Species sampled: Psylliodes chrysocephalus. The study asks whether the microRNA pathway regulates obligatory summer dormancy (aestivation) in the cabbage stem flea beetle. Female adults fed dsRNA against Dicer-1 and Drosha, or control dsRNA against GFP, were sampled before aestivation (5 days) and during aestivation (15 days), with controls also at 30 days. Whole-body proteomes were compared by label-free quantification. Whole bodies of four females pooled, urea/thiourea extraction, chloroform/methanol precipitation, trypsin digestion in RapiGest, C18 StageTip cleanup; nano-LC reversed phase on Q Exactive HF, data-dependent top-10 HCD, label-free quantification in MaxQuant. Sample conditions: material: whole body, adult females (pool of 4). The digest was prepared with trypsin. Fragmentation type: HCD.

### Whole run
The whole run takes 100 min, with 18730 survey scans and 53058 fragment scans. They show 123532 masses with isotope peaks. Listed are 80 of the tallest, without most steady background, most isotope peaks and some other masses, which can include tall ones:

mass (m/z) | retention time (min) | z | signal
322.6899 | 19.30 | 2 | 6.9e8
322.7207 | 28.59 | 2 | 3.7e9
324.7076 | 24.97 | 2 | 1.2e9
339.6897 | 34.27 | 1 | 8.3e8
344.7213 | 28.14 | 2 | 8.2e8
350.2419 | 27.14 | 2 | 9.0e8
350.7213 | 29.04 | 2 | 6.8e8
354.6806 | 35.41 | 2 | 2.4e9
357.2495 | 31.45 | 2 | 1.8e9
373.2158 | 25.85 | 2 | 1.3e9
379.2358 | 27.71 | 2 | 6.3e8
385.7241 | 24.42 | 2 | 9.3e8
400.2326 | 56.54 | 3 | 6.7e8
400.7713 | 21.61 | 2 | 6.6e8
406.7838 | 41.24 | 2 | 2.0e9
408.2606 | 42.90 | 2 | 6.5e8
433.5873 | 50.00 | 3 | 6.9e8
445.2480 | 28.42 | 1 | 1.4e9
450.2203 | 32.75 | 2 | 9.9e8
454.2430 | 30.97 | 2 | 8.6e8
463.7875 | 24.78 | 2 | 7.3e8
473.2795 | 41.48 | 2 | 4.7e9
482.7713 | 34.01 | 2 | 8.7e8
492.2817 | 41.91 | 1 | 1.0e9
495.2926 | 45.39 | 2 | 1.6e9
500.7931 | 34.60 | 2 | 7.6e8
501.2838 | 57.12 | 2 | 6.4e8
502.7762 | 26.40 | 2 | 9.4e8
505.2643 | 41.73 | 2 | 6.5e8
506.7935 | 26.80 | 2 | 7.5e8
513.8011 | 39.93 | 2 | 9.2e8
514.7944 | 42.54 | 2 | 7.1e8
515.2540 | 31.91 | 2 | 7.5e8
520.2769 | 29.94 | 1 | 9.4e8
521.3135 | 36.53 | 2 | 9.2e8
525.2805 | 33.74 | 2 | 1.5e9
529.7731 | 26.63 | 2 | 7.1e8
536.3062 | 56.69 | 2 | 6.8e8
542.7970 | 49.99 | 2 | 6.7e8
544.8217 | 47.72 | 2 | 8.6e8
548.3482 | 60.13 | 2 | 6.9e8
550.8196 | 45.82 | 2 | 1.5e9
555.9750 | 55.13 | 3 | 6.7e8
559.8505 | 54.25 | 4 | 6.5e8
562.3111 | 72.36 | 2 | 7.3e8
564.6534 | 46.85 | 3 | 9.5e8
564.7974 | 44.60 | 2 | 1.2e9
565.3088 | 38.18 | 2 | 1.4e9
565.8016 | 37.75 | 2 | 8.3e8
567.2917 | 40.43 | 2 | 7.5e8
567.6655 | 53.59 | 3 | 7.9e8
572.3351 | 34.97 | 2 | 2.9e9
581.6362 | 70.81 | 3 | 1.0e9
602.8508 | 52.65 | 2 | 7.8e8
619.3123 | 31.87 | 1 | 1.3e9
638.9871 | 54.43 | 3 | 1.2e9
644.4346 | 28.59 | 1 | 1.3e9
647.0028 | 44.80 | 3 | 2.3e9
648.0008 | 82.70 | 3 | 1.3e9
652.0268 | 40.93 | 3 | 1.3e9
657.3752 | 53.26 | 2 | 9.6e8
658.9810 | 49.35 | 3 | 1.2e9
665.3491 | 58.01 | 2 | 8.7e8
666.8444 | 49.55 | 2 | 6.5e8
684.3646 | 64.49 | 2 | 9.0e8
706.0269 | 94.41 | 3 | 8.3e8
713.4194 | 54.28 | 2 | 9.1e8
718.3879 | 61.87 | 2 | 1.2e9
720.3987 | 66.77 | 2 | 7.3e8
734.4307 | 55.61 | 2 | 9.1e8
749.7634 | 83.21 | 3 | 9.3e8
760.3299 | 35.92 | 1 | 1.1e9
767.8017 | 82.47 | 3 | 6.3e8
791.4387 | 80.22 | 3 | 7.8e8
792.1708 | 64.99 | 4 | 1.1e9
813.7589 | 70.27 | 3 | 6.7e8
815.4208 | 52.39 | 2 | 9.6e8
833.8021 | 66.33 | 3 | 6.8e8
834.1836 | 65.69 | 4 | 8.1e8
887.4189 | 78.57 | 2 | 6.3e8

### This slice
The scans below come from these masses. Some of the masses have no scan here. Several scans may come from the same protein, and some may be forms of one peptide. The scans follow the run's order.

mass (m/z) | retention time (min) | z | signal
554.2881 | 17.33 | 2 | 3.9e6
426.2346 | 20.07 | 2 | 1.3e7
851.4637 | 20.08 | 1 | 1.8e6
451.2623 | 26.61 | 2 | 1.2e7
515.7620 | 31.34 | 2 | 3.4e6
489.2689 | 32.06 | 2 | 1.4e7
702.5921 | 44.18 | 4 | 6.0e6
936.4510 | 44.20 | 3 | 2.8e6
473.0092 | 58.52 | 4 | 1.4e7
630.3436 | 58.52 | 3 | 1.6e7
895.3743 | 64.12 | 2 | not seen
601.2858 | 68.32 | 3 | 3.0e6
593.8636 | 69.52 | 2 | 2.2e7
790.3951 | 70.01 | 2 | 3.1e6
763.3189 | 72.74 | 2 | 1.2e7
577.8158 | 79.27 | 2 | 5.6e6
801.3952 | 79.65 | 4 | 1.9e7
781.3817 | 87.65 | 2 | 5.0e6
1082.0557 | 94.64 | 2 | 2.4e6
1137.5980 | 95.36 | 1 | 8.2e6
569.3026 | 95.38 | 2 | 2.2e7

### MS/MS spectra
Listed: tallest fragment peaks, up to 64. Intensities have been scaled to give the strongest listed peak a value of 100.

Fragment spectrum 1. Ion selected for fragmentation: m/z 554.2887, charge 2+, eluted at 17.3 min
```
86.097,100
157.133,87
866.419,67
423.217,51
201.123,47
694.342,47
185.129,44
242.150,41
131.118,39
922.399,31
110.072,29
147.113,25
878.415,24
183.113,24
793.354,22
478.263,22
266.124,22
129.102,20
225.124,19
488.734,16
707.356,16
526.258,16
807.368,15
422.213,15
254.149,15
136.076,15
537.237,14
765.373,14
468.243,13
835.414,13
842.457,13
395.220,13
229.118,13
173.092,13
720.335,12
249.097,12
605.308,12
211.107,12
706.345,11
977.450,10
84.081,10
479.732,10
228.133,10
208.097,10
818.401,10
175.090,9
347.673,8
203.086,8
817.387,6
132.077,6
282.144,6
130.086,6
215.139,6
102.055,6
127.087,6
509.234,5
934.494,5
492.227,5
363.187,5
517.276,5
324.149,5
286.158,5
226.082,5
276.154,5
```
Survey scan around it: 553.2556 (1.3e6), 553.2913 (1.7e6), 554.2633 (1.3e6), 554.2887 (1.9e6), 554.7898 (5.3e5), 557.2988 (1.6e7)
Leading candidate: LQTAPEGTYK
Estimated probability: 0.90
Fragment matches: L/I immonium (86.097), y8 (866.419), y6 (694.342), b2 (242.150), y1 (147.113), y1-18 (129.102), b2-17 (225.124), y9-18(2+) (488.734), Y immonium (136.076), y7 (765.373), y4 (468.243), y9-17 (977.450), K-17 immonium (84.081), y6(2+) (347.673), y1-17 (130.086), E immonium (102.055)

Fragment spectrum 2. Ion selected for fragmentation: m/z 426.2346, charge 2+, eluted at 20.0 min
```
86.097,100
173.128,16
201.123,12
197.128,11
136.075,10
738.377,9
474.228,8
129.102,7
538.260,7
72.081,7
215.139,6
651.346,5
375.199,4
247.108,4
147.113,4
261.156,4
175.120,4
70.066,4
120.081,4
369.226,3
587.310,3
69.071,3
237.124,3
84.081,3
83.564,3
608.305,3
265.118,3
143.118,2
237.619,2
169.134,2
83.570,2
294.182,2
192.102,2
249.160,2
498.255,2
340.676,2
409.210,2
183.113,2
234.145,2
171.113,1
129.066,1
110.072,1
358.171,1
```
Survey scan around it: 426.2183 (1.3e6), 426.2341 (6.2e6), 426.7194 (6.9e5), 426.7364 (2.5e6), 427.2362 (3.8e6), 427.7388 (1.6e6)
Leading candidate: ISLYNNK
Estimated probability: 0.99
Fragment matches: L/I immonium (86.097), a2 (173.128), b2 (201.123), Y immonium (136.075), y6 (738.377), y1-18 (129.102), y4 (538.260), y5 (651.346), y3 (375.199), y1 (147.113), y2 (261.156), K-17 immonium (84.081), b2-18 (183.113), y3-17 (358.171)

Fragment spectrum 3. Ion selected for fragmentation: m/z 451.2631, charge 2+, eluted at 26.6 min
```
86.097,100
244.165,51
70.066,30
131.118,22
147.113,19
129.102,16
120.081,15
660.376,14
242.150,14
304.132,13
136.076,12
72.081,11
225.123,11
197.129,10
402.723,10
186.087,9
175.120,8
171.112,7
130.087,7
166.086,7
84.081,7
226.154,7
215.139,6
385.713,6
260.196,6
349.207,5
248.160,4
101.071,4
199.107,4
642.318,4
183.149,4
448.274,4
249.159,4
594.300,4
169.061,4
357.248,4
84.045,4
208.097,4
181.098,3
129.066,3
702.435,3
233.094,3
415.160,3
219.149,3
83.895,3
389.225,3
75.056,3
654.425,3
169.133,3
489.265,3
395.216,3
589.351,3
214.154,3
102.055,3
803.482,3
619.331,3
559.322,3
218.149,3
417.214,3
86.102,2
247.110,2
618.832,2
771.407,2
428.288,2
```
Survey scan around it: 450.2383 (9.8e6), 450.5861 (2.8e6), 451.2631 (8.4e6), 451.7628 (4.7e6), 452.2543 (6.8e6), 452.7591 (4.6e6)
Leading candidate: LQTMAIPK
Estimated probability: 0.99
Fragment matches: L/I immonium (86.097), y2 (244.165), P immonium (70.066), y1 (147.113), y1-18 (129.102), y6 (660.376), b2 (242.150), TMA internal (304.132), b2-17 (225.123), y1-17 (130.087), K-17 immonium (84.081), y2-18 (226.154), y7-18(2+) (385.713), Q immonium (101.071), y3 (357.248), Q-17 immonium (84.045), TM internal (233.094), a2 (214.154), y5 (559.322), TMAI internal (417.214), y7-17 (771.407), y4 (428.288)

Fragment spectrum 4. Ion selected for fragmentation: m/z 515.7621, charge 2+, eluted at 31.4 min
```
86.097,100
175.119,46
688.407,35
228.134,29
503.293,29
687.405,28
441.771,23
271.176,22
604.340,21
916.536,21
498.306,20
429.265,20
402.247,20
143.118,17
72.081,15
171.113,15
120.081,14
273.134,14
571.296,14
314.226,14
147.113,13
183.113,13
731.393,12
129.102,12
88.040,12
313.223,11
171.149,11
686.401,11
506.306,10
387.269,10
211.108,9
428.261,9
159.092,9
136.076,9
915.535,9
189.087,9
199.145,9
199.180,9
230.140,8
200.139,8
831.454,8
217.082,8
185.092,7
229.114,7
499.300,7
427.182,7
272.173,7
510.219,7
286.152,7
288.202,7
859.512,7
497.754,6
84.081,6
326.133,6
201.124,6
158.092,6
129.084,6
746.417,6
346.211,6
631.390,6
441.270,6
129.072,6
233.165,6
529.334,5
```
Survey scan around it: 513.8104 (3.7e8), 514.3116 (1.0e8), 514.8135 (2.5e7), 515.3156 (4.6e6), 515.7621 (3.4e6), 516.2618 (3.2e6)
Leading candidate: [Gln->pyro-Glu]-QVDTTTGGLR
Estimated probability: 0.99
Fragment matches: L/I immonium (86.097), y1 (175.119), GGL internal (228.134), y5 (503.293), y2-17 (271.176), y6 (604.340), y4 (402.247), V immonium (72.081), a2 (183.113), D immonium (88.040), b2 (211.108), b4 (427.182), b5-18 (510.219), y2 (288.202), b3 (326.133), y1-17 (158.092)

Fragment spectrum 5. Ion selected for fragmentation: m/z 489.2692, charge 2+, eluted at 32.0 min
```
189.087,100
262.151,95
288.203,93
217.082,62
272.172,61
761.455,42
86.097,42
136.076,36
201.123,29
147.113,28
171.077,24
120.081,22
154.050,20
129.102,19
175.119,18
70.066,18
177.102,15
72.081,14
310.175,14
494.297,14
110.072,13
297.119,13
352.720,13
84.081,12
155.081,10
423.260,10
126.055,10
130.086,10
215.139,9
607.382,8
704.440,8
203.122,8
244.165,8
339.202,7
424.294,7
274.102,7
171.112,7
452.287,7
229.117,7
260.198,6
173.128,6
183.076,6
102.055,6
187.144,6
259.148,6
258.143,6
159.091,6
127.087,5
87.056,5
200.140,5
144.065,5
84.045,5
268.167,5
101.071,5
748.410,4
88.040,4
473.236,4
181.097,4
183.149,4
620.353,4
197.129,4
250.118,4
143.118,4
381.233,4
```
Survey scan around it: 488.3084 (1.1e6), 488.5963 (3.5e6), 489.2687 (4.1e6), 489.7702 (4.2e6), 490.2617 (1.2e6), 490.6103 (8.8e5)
Leading candidate: SEGPLALYK
Estimated probability: 0.99
Fragment matches: a2 (189.087), b2 (217.082), y7 (761.455), L/I immonium (86.097), Y immonium (136.076), y1 (147.113), y1-18 (129.102), P immonium (70.066), y2 (310.175), y4 (494.297), y6(2+) (352.720), K-17 immonium (84.081), y3 (423.260), y1-17 (130.086), y5 (607.382), y6 (704.440), GPLA internal (339.202), b3 (274.102), E immonium (102.055), E-18 immonium (84.045), GPL internal (268.167), y7(2+) (381.233)

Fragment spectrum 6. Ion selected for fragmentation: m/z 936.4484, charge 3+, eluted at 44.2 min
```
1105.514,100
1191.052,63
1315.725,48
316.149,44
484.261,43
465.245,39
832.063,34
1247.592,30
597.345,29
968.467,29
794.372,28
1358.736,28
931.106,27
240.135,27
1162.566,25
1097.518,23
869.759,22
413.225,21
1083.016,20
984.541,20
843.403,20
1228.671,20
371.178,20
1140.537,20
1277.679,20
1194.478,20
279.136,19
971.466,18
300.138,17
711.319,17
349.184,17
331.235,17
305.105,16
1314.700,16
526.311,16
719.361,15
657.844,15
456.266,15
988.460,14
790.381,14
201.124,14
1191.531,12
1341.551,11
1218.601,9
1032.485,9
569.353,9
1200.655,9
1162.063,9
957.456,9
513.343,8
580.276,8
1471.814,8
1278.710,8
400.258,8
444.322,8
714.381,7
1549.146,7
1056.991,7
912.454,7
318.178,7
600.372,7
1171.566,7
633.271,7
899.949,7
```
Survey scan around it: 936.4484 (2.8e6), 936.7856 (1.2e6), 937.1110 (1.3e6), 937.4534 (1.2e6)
Leading candidate: APAMLLPHESTVAHEQHFVMDFGNK selected as M+1
Estimated probability: 0.90
Fragment matches: y19(2+) (1105.514), b5 (484.261), y4 (465.245), b6 (597.345), b3 (240.135), b21-18(2+) (1162.566), PAML internal (413.225), b4 (371.178), PAM internal (300.138), y6 (711.319), PAMLL internal (526.311), a5 (456.266), y17(2+) (988.460), y21(2+) (1218.601), a6 (569.353), y20(2+) (1162.063), y8 (957.456), y5 (580.276), y18(2+) (1056.991), y3 (318.178), b21(2+) (1171.566)

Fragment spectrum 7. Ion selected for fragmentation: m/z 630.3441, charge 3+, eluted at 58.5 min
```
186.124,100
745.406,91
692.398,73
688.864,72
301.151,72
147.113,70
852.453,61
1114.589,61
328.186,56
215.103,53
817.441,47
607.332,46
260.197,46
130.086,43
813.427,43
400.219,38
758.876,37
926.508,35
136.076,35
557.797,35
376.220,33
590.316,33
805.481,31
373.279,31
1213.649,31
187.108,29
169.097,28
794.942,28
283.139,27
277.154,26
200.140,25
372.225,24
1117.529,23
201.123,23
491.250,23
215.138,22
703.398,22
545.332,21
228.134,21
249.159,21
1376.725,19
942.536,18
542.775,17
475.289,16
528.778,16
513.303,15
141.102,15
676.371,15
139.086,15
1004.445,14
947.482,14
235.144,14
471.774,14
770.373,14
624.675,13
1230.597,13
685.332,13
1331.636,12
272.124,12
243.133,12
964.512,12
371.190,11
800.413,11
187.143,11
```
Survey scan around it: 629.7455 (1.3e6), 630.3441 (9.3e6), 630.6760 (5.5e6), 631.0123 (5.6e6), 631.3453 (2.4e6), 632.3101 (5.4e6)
Leading candidate: GKDVLYVGDHIFGDILK
Estimated probability: 0.99
Fragment matches: b2 (186.124), y13(2+) (745.406), y6 (692.398), y12(2+) (688.864), b3 (301.151), y1 (147.113), y15(2+) (852.453), y10 (1114.589), DVL internal (328.186), DV internal (215.103), y11(2+) (607.332), y2 (260.197), y1-17 (130.086), b4 (400.219), b14(2+) (758.876), Y immonium (136.076), y10(2+) (557.797), b11-18(2+) (590.316), y7 (805.481), y3 (373.279), y11 (1213.649), DV-28 internal (187.108), b2-17 (169.097), y14(2+) (794.942), b3-18 (283.139), LY internal (277.154), a4 (372.225), DVLY internal (491.250), y5 (545.332), LY-28 internal (249.159), y12 (1376.725), y8 (942.536), b10(2+) (542.775), b5 (513.303), b6 (676.371), b9 (947.482), y8(2+) (471.774), VGD internal (272.124), y3(2+) (187.143)
Likely interfering peptide: AIYHTLNLFNLDVTQK, charge 3, m/z 630.68; its peaks: y3 (376.220), y4 (475.289), y6 (703.398), b7 (813.427), y7 (817.441), b8 (926.508), y8 (964.512)

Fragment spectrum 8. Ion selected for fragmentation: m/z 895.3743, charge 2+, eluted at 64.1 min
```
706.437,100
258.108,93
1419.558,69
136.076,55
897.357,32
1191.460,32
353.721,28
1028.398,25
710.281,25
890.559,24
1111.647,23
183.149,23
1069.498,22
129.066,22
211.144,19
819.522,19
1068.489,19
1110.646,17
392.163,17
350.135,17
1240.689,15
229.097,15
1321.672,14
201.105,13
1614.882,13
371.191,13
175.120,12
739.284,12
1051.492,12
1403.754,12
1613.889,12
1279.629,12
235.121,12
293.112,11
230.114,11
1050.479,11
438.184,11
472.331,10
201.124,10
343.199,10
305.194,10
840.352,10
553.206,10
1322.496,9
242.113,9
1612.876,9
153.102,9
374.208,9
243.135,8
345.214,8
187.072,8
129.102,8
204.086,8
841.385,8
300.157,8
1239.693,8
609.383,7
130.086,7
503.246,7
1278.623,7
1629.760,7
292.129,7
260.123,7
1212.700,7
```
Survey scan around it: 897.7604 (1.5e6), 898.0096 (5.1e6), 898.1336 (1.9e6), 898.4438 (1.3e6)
Leading candidate: AGELPMYMGTWDC[Carbamidomethyl]MK
Estimated probability: 0.99
Fragment matches: b3 (258.108), y11 (1419.558), Y immonium (136.076), y7 (897.357), y9 (1191.460), y8 (1028.398), y11(2+) (710.281), b2 (129.066), PMY internal (392.163), b4 (371.191), y5 (739.284), a3 (230.114), y3 (438.184), a4 (343.199), y4 (553.206), y10 (1322.496), y1-18 (129.102), GEL internal (300.157), y1-17 (130.086)

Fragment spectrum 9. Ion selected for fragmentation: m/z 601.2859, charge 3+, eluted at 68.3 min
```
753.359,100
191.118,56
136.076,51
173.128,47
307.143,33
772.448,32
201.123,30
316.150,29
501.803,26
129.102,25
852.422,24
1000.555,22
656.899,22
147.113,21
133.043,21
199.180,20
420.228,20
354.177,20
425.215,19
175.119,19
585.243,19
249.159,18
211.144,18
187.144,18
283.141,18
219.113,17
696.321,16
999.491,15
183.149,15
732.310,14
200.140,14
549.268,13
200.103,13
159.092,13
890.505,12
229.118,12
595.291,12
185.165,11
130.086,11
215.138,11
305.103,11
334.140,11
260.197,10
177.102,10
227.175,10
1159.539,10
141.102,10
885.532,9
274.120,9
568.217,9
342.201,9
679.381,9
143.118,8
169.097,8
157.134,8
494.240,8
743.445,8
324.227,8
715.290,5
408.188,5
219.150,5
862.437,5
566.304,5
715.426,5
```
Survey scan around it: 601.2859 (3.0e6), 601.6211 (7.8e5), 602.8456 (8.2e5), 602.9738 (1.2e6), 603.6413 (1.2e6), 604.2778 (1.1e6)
Leading candidate: AFPANAAC[Carbamidomethyl]FVGFELC[Carbamidomethyl]K
Estimated probability: 0.99
Fragment matches: y6 (753.359), a2 (191.118), y2 (307.143), y1-18 (129.102), y7 (852.422), y1 (147.113), C(cam) immonium (133.043), y3 (420.228), PANA internal (354.177), PANAA internal (425.215), PANAAC[Carbamidomethyl] internal (585.243), PAN internal (283.141), b2 (219.113), y8 (999.491), y4 (549.268), prec-18(3+) (595.291), y1-17 (130.086), GFE internal (334.140), y9 (1159.539)

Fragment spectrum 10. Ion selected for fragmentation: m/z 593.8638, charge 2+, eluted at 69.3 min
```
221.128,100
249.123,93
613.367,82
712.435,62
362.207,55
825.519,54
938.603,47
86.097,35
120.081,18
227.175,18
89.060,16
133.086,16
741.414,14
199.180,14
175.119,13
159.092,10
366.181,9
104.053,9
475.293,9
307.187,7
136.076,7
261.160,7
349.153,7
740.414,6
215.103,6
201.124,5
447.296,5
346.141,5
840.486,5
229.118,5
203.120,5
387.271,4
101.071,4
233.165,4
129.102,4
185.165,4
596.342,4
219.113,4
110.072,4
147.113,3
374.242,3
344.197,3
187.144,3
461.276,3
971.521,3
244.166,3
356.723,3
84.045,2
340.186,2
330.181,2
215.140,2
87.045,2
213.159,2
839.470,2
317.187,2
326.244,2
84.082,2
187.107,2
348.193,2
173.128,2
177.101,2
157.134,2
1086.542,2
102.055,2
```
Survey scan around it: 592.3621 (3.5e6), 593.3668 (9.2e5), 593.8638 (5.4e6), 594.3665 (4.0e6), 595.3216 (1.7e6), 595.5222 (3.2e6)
Leading candidate: TFLIVPELVR
Estimated probability: 0.99
Fragment matches: a2 (221.128), b2 (249.123), y5 (613.367), y6 (712.435), b3 (362.207), y7 (825.519), y8 (938.603), L/I immonium (86.097), F immonium (120.081), LI internal (227.175), LI-28 internal (199.180), y1 (175.119), b4 (475.293), y5(2+) (307.187), FL internal (261.160), a4 (447.296), y3 (387.271), FL-28 internal (233.165), IV-28 internal (185.165), y5-17 (596.342), FLI internal (374.242), b3-18 (344.197), y6(2+) (356.723), E-18 immonium (84.045), PEL internal (340.186), IV internal (213.159), LIV internal (326.244), E immonium (102.055)

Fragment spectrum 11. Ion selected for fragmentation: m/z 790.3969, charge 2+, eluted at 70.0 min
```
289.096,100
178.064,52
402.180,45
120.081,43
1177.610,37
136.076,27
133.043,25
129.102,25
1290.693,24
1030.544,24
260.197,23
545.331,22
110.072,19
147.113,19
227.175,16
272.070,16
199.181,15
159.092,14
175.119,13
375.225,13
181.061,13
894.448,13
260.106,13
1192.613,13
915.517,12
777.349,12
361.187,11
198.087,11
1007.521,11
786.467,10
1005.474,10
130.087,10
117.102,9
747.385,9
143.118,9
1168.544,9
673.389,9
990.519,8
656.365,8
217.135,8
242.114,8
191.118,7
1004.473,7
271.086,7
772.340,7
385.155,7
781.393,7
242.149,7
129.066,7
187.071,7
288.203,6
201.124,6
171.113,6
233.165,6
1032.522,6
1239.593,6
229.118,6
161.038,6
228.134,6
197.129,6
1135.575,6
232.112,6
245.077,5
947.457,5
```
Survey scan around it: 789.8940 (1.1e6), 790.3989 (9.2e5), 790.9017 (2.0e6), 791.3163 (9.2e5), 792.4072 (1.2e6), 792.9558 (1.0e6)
Leading candidate: C[Carbamidomethyl]QLFDELQGLDIK selected as M+1
Estimated probability: 0.99
Fragment matches: b2 (289.096), b3 (402.180), F immonium (120.081), y10 (1177.610), a1 (133.043), y1-18 (129.102), y11 (1290.693), y9 (1030.544), y2 (260.197), y5 (545.331), y1 (147.113), b2-17 (272.070), y3 (375.225), y8 (915.517), y7 (786.467), y1-17 (130.087), GL-28 internal (143.118), y6 (673.389), y6-17 (656.365), b2-18 (271.086), b3-17 (385.155), QL internal (242.149), LD-28 internal (201.124), GL internal (171.113), LD internal (229.118), DE internal (245.077)

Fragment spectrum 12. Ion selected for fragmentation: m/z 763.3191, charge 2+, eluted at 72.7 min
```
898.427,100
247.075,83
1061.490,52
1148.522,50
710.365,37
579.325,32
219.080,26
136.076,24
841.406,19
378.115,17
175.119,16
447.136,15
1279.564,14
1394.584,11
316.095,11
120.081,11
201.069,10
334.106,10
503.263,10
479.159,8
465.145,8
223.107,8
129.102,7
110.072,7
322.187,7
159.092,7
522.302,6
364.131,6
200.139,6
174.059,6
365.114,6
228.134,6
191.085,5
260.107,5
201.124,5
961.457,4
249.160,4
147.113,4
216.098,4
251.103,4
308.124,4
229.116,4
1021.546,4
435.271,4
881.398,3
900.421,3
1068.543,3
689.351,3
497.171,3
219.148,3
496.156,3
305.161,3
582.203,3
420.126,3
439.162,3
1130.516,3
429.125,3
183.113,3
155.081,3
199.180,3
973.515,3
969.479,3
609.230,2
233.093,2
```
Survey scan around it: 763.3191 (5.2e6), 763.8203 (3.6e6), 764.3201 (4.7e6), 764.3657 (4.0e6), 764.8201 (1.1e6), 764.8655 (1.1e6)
Leading candidate: MDMSYGMMGSLFR
Estimated probability: 0.99
Fragment matches: y8 (898.427), b2 (247.075), y9 (1061.490), y10 (1148.522), y6 (710.365), y5 (579.325), a2 (219.080), Y immonium (136.076), y7 (841.406), b3 (378.115), y1 (175.119), b4-18 (447.136), y11 (1279.564), y12 (1394.584), DMS-18 internal (316.095), F immonium (120.081), DMS internal (334.106), b4 (465.145), SY-28 internal (223.107), y2 (322.187), y4 (522.302), SL internal (201.124), SY internal (251.103), SYG internal (308.124), y3 (435.271), y8-17 (881.398), DMSY internal (497.171), y2-17 (305.161), MSYG internal (439.162), y10-18 (1130.516), SL-18 internal (183.113), SY-18 internal (233.093)

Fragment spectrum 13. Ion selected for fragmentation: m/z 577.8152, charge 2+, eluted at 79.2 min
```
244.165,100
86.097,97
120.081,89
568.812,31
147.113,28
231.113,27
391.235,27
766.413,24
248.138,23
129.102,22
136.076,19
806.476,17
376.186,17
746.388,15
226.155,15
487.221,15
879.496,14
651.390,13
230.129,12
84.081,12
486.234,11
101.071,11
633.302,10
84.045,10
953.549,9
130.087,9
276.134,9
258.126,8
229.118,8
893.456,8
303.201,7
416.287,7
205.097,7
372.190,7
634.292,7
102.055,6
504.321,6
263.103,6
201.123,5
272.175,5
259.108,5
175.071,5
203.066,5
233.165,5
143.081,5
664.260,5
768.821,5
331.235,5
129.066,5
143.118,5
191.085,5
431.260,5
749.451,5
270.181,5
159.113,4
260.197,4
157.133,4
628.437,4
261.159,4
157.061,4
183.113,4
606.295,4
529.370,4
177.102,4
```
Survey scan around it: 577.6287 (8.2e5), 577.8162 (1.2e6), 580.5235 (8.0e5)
Leading candidate: QFLDFLFPK
Estimated probability: 0.99
Fragment matches: y2 (244.165), L/I immonium (86.097), F immonium (120.081), prec-18(2+) (568.812), y1 (147.113), y3 (391.235), y6 (766.413), a2 (248.138), y1-18 (129.102), FLD internal (376.186), b6-18 (746.388), y2-18 (226.155), b4-17 (487.221), y7 (879.496), y5 (651.390), K-17 immonium (84.081), b4-18 (486.234), a1 (101.071), b5-18 (633.302), Q-17 immonium (84.045), y1-17 (130.087), b2 (276.134), b2-18 (258.126), LD internal (229.118), b7-18 (893.456), b3-17 (372.190), b5-17 (634.292), y4 (504.321), DF internal (263.103), LD-28 internal (201.123), b2-17 (259.108), FL-28 internal (233.165), FL internal (261.159)

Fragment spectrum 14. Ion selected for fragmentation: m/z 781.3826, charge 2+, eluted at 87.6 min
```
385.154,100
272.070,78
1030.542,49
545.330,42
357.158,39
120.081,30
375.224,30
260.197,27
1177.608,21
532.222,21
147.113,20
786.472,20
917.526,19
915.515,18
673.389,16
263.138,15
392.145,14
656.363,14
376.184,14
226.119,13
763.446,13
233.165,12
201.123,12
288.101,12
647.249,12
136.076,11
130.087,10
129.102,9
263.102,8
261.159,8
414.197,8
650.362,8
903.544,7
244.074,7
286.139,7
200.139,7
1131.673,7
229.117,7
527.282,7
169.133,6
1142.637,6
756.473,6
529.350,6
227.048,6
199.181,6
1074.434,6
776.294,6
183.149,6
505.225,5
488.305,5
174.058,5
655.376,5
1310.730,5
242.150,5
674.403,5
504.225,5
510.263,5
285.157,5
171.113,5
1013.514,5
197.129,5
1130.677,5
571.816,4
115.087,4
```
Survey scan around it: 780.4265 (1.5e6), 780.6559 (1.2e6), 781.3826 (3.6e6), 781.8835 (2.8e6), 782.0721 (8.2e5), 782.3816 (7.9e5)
Leading candidate: C[Carbamidomethyl]Q[Ammonia-loss]LFDELQGLDIK
Estimated probability: 0.75
Could also be: something else - 0.25
Fragment matches: b3 (385.154), b2 (272.070), y9 (1030.542), y5 (545.330), a3 (357.158), F immonium (120.081), y3 (375.224), y2 (260.197), y10 (1177.608), b4 (532.222), y1 (147.113), y7 (786.472), y8 (915.515), y6 (673.389), FDE internal (392.145), y6-17 (656.363), LFD internal (376.184), LF-28 internal (233.165), LD-28 internal (201.123), b5 (647.249), y1-17 (130.087), y1-18 (129.102), FD internal (263.102), LF internal (261.159), QGLD internal (414.197), a2 (244.074), GLD internal (286.139), LD internal (229.117), b6 (776.294), LFDE internal (505.225), y4 (488.305), y6-18 (655.376), LQ internal (242.150), a4 (504.225), GL internal (171.113), y9-17 (1013.514)

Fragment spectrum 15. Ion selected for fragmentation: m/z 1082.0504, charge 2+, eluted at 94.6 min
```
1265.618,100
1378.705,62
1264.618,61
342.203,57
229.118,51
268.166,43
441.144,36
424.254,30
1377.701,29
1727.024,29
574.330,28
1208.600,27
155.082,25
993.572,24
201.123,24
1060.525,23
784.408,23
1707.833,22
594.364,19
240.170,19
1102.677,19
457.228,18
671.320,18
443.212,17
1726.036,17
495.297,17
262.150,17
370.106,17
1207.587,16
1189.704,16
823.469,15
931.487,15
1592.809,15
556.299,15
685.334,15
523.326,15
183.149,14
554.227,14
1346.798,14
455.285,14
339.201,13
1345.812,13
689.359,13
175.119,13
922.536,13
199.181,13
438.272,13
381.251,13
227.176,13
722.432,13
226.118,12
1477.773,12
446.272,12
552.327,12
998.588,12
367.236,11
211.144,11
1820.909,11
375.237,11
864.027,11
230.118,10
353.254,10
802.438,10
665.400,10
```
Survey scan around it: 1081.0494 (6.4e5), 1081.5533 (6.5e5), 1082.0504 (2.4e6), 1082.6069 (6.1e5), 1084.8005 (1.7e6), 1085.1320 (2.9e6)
Leading candidate: none found

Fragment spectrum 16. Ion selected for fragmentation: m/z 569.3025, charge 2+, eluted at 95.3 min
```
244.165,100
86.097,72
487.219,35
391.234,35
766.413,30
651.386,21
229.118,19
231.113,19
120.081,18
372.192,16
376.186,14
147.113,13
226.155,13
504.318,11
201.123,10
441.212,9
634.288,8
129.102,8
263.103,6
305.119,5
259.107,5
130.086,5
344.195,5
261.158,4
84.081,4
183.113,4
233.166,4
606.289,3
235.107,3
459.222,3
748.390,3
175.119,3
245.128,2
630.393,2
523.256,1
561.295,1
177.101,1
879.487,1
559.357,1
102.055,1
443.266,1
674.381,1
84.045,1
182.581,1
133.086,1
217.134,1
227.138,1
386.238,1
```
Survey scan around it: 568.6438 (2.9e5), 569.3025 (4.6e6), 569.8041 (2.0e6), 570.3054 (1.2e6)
Compared with scan 13, the neutral mass is about 17.03 Da lighter. Recurring here: scan 13's y1, y2, y3, y4, y5 and y6. Moved by the same mass: scan 13's b2 to 259.107.
Leading candidate: [Gln->pyro-Glu]-QFLDFLFPK
Estimated probability: 0.99
Fragment matches: y2 (244.165), L/I immonium (86.097), b4 (487.219), y3 (391.234), y6 (766.413), y5 (651.386), LD internal (229.118), a2 (231.113), F immonium (120.081), b3 (372.192), FLD internal (376.186), y1 (147.113), y2-18 (226.155), y4 (504.318), LD-28 internal (201.123), b5 (634.288), y1-18 (129.102), DF internal (263.103), b2 (259.107), y1-17 (130.086), a3 (344.195), FL internal (261.158), K-17 immonium (84.081), FL-28 internal (233.166), a5 (606.289), DF-28 internal (235.107), a4 (459.222), FP internal (245.128), FLDF internal (523.256), a1 (84.045), FP-28 internal (217.134), y2-17 (227.138)

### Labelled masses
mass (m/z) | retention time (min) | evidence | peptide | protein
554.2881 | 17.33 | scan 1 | LQTAPEGTYK | Congested-like trachea protein (A0A9P0GB69)
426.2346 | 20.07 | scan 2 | ISLYNNK | Uncharacterized protein (A0A9P0CR63)
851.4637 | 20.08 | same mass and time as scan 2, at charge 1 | ISLYNNK | Uncharacterized protein (A0A9P0CR63)
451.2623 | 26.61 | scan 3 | LQTMAIPK | Congested-like trachea protein (A0A9P0GB69)
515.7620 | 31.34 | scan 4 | [Gln->pyro-Glu]-QVDTTTGGLR | Cytosolic purine 5'-nucleotidase (A0A9P0CLU3)
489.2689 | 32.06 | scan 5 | SEGPLALYK | Congested-like trachea protein (A0A9P0GB69)
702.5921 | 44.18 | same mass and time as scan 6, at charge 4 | APAMLLPHESTVAHEQHFVMDFGNK selected as M+1 | Cytosolic purine 5'-nucleotidase (A0A9P0CLU3)
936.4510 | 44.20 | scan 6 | APAMLLPHESTVAHEQHFVMDFGNK selected as M+1 | Cytosolic purine 5'-nucleotidase (A0A9P0CLU3)
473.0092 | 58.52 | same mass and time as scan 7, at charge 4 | GKDVLYVGDHIFGDILK | Cytosolic purine 5'-nucleotidase (A0A9P0CLU3)
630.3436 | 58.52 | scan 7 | GKDVLYVGDHIFGDILK | Cytosolic purine 5'-nucleotidase (A0A9P0CLU3)
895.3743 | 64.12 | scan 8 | AGELPMYMGTWDC[Carbamidomethyl]MK | Congested-like trachea protein (A0A9P0GB69)
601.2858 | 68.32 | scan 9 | AFPANAAC[Carbamidomethyl]FVGFELC[Carbamidomethyl]K | Congested-like trachea protein (A0A9P0GB69)
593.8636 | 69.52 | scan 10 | TFLIVPELVR | Cytosolic purine 5'-nucleotidase (A0A9P0CLU3)
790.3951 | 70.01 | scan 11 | C[Carbamidomethyl]QLFDELQGLDIK selected as M+1 | Cytosolic purine 5'-nucleotidase (A0A9P0CLU3)
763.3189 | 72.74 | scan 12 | MDMSYGMMGSLFR | Cytosolic purine 5'-nucleotidase (A0A9P0CLU3)
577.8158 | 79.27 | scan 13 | QFLDFLFPK | Congested-like trachea protein (A0A9P0GB69)
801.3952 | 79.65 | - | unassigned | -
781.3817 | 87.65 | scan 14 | C[Carbamidomethyl]Q[Ammonia-loss]LFDELQGLDIK (uncertain) | Cytosolic purine 5'-nucleotidase (A0A9P0CLU3), if the peptide is right
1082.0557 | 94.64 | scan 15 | unassigned | -
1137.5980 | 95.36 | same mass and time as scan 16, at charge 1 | [Gln->pyro-Glu]-QFLDFLFPK | Congested-like trachea protein (A0A9P0GB69)
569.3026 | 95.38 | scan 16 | [Gln->pyro-Glu]-QFLDFLFPK | Congested-like trachea protein (A0A9P0GB69)

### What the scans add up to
- Scans 1, 3, 5, 8, 9, 13 and 16: 6 peptides of Congested-like trachea protein (PSYICH_LOCUS4585, A0A9P0GB69). These scans cover residues 34-56, 232-241, 254-262 and 271-295 of its 311 residues.
- Scans 4, 6, 7, 10, 11 and 12: 6 peptides of Cytosolic purine 5'-nucleotidase (PSYICH_LOCUS2257, A0A9P0CLU3). These scans cover residues 342-351, 381-397, 406-415, 424-436, 468-480 and 517-541 of its 618 residues. Scan 14 may belong here too.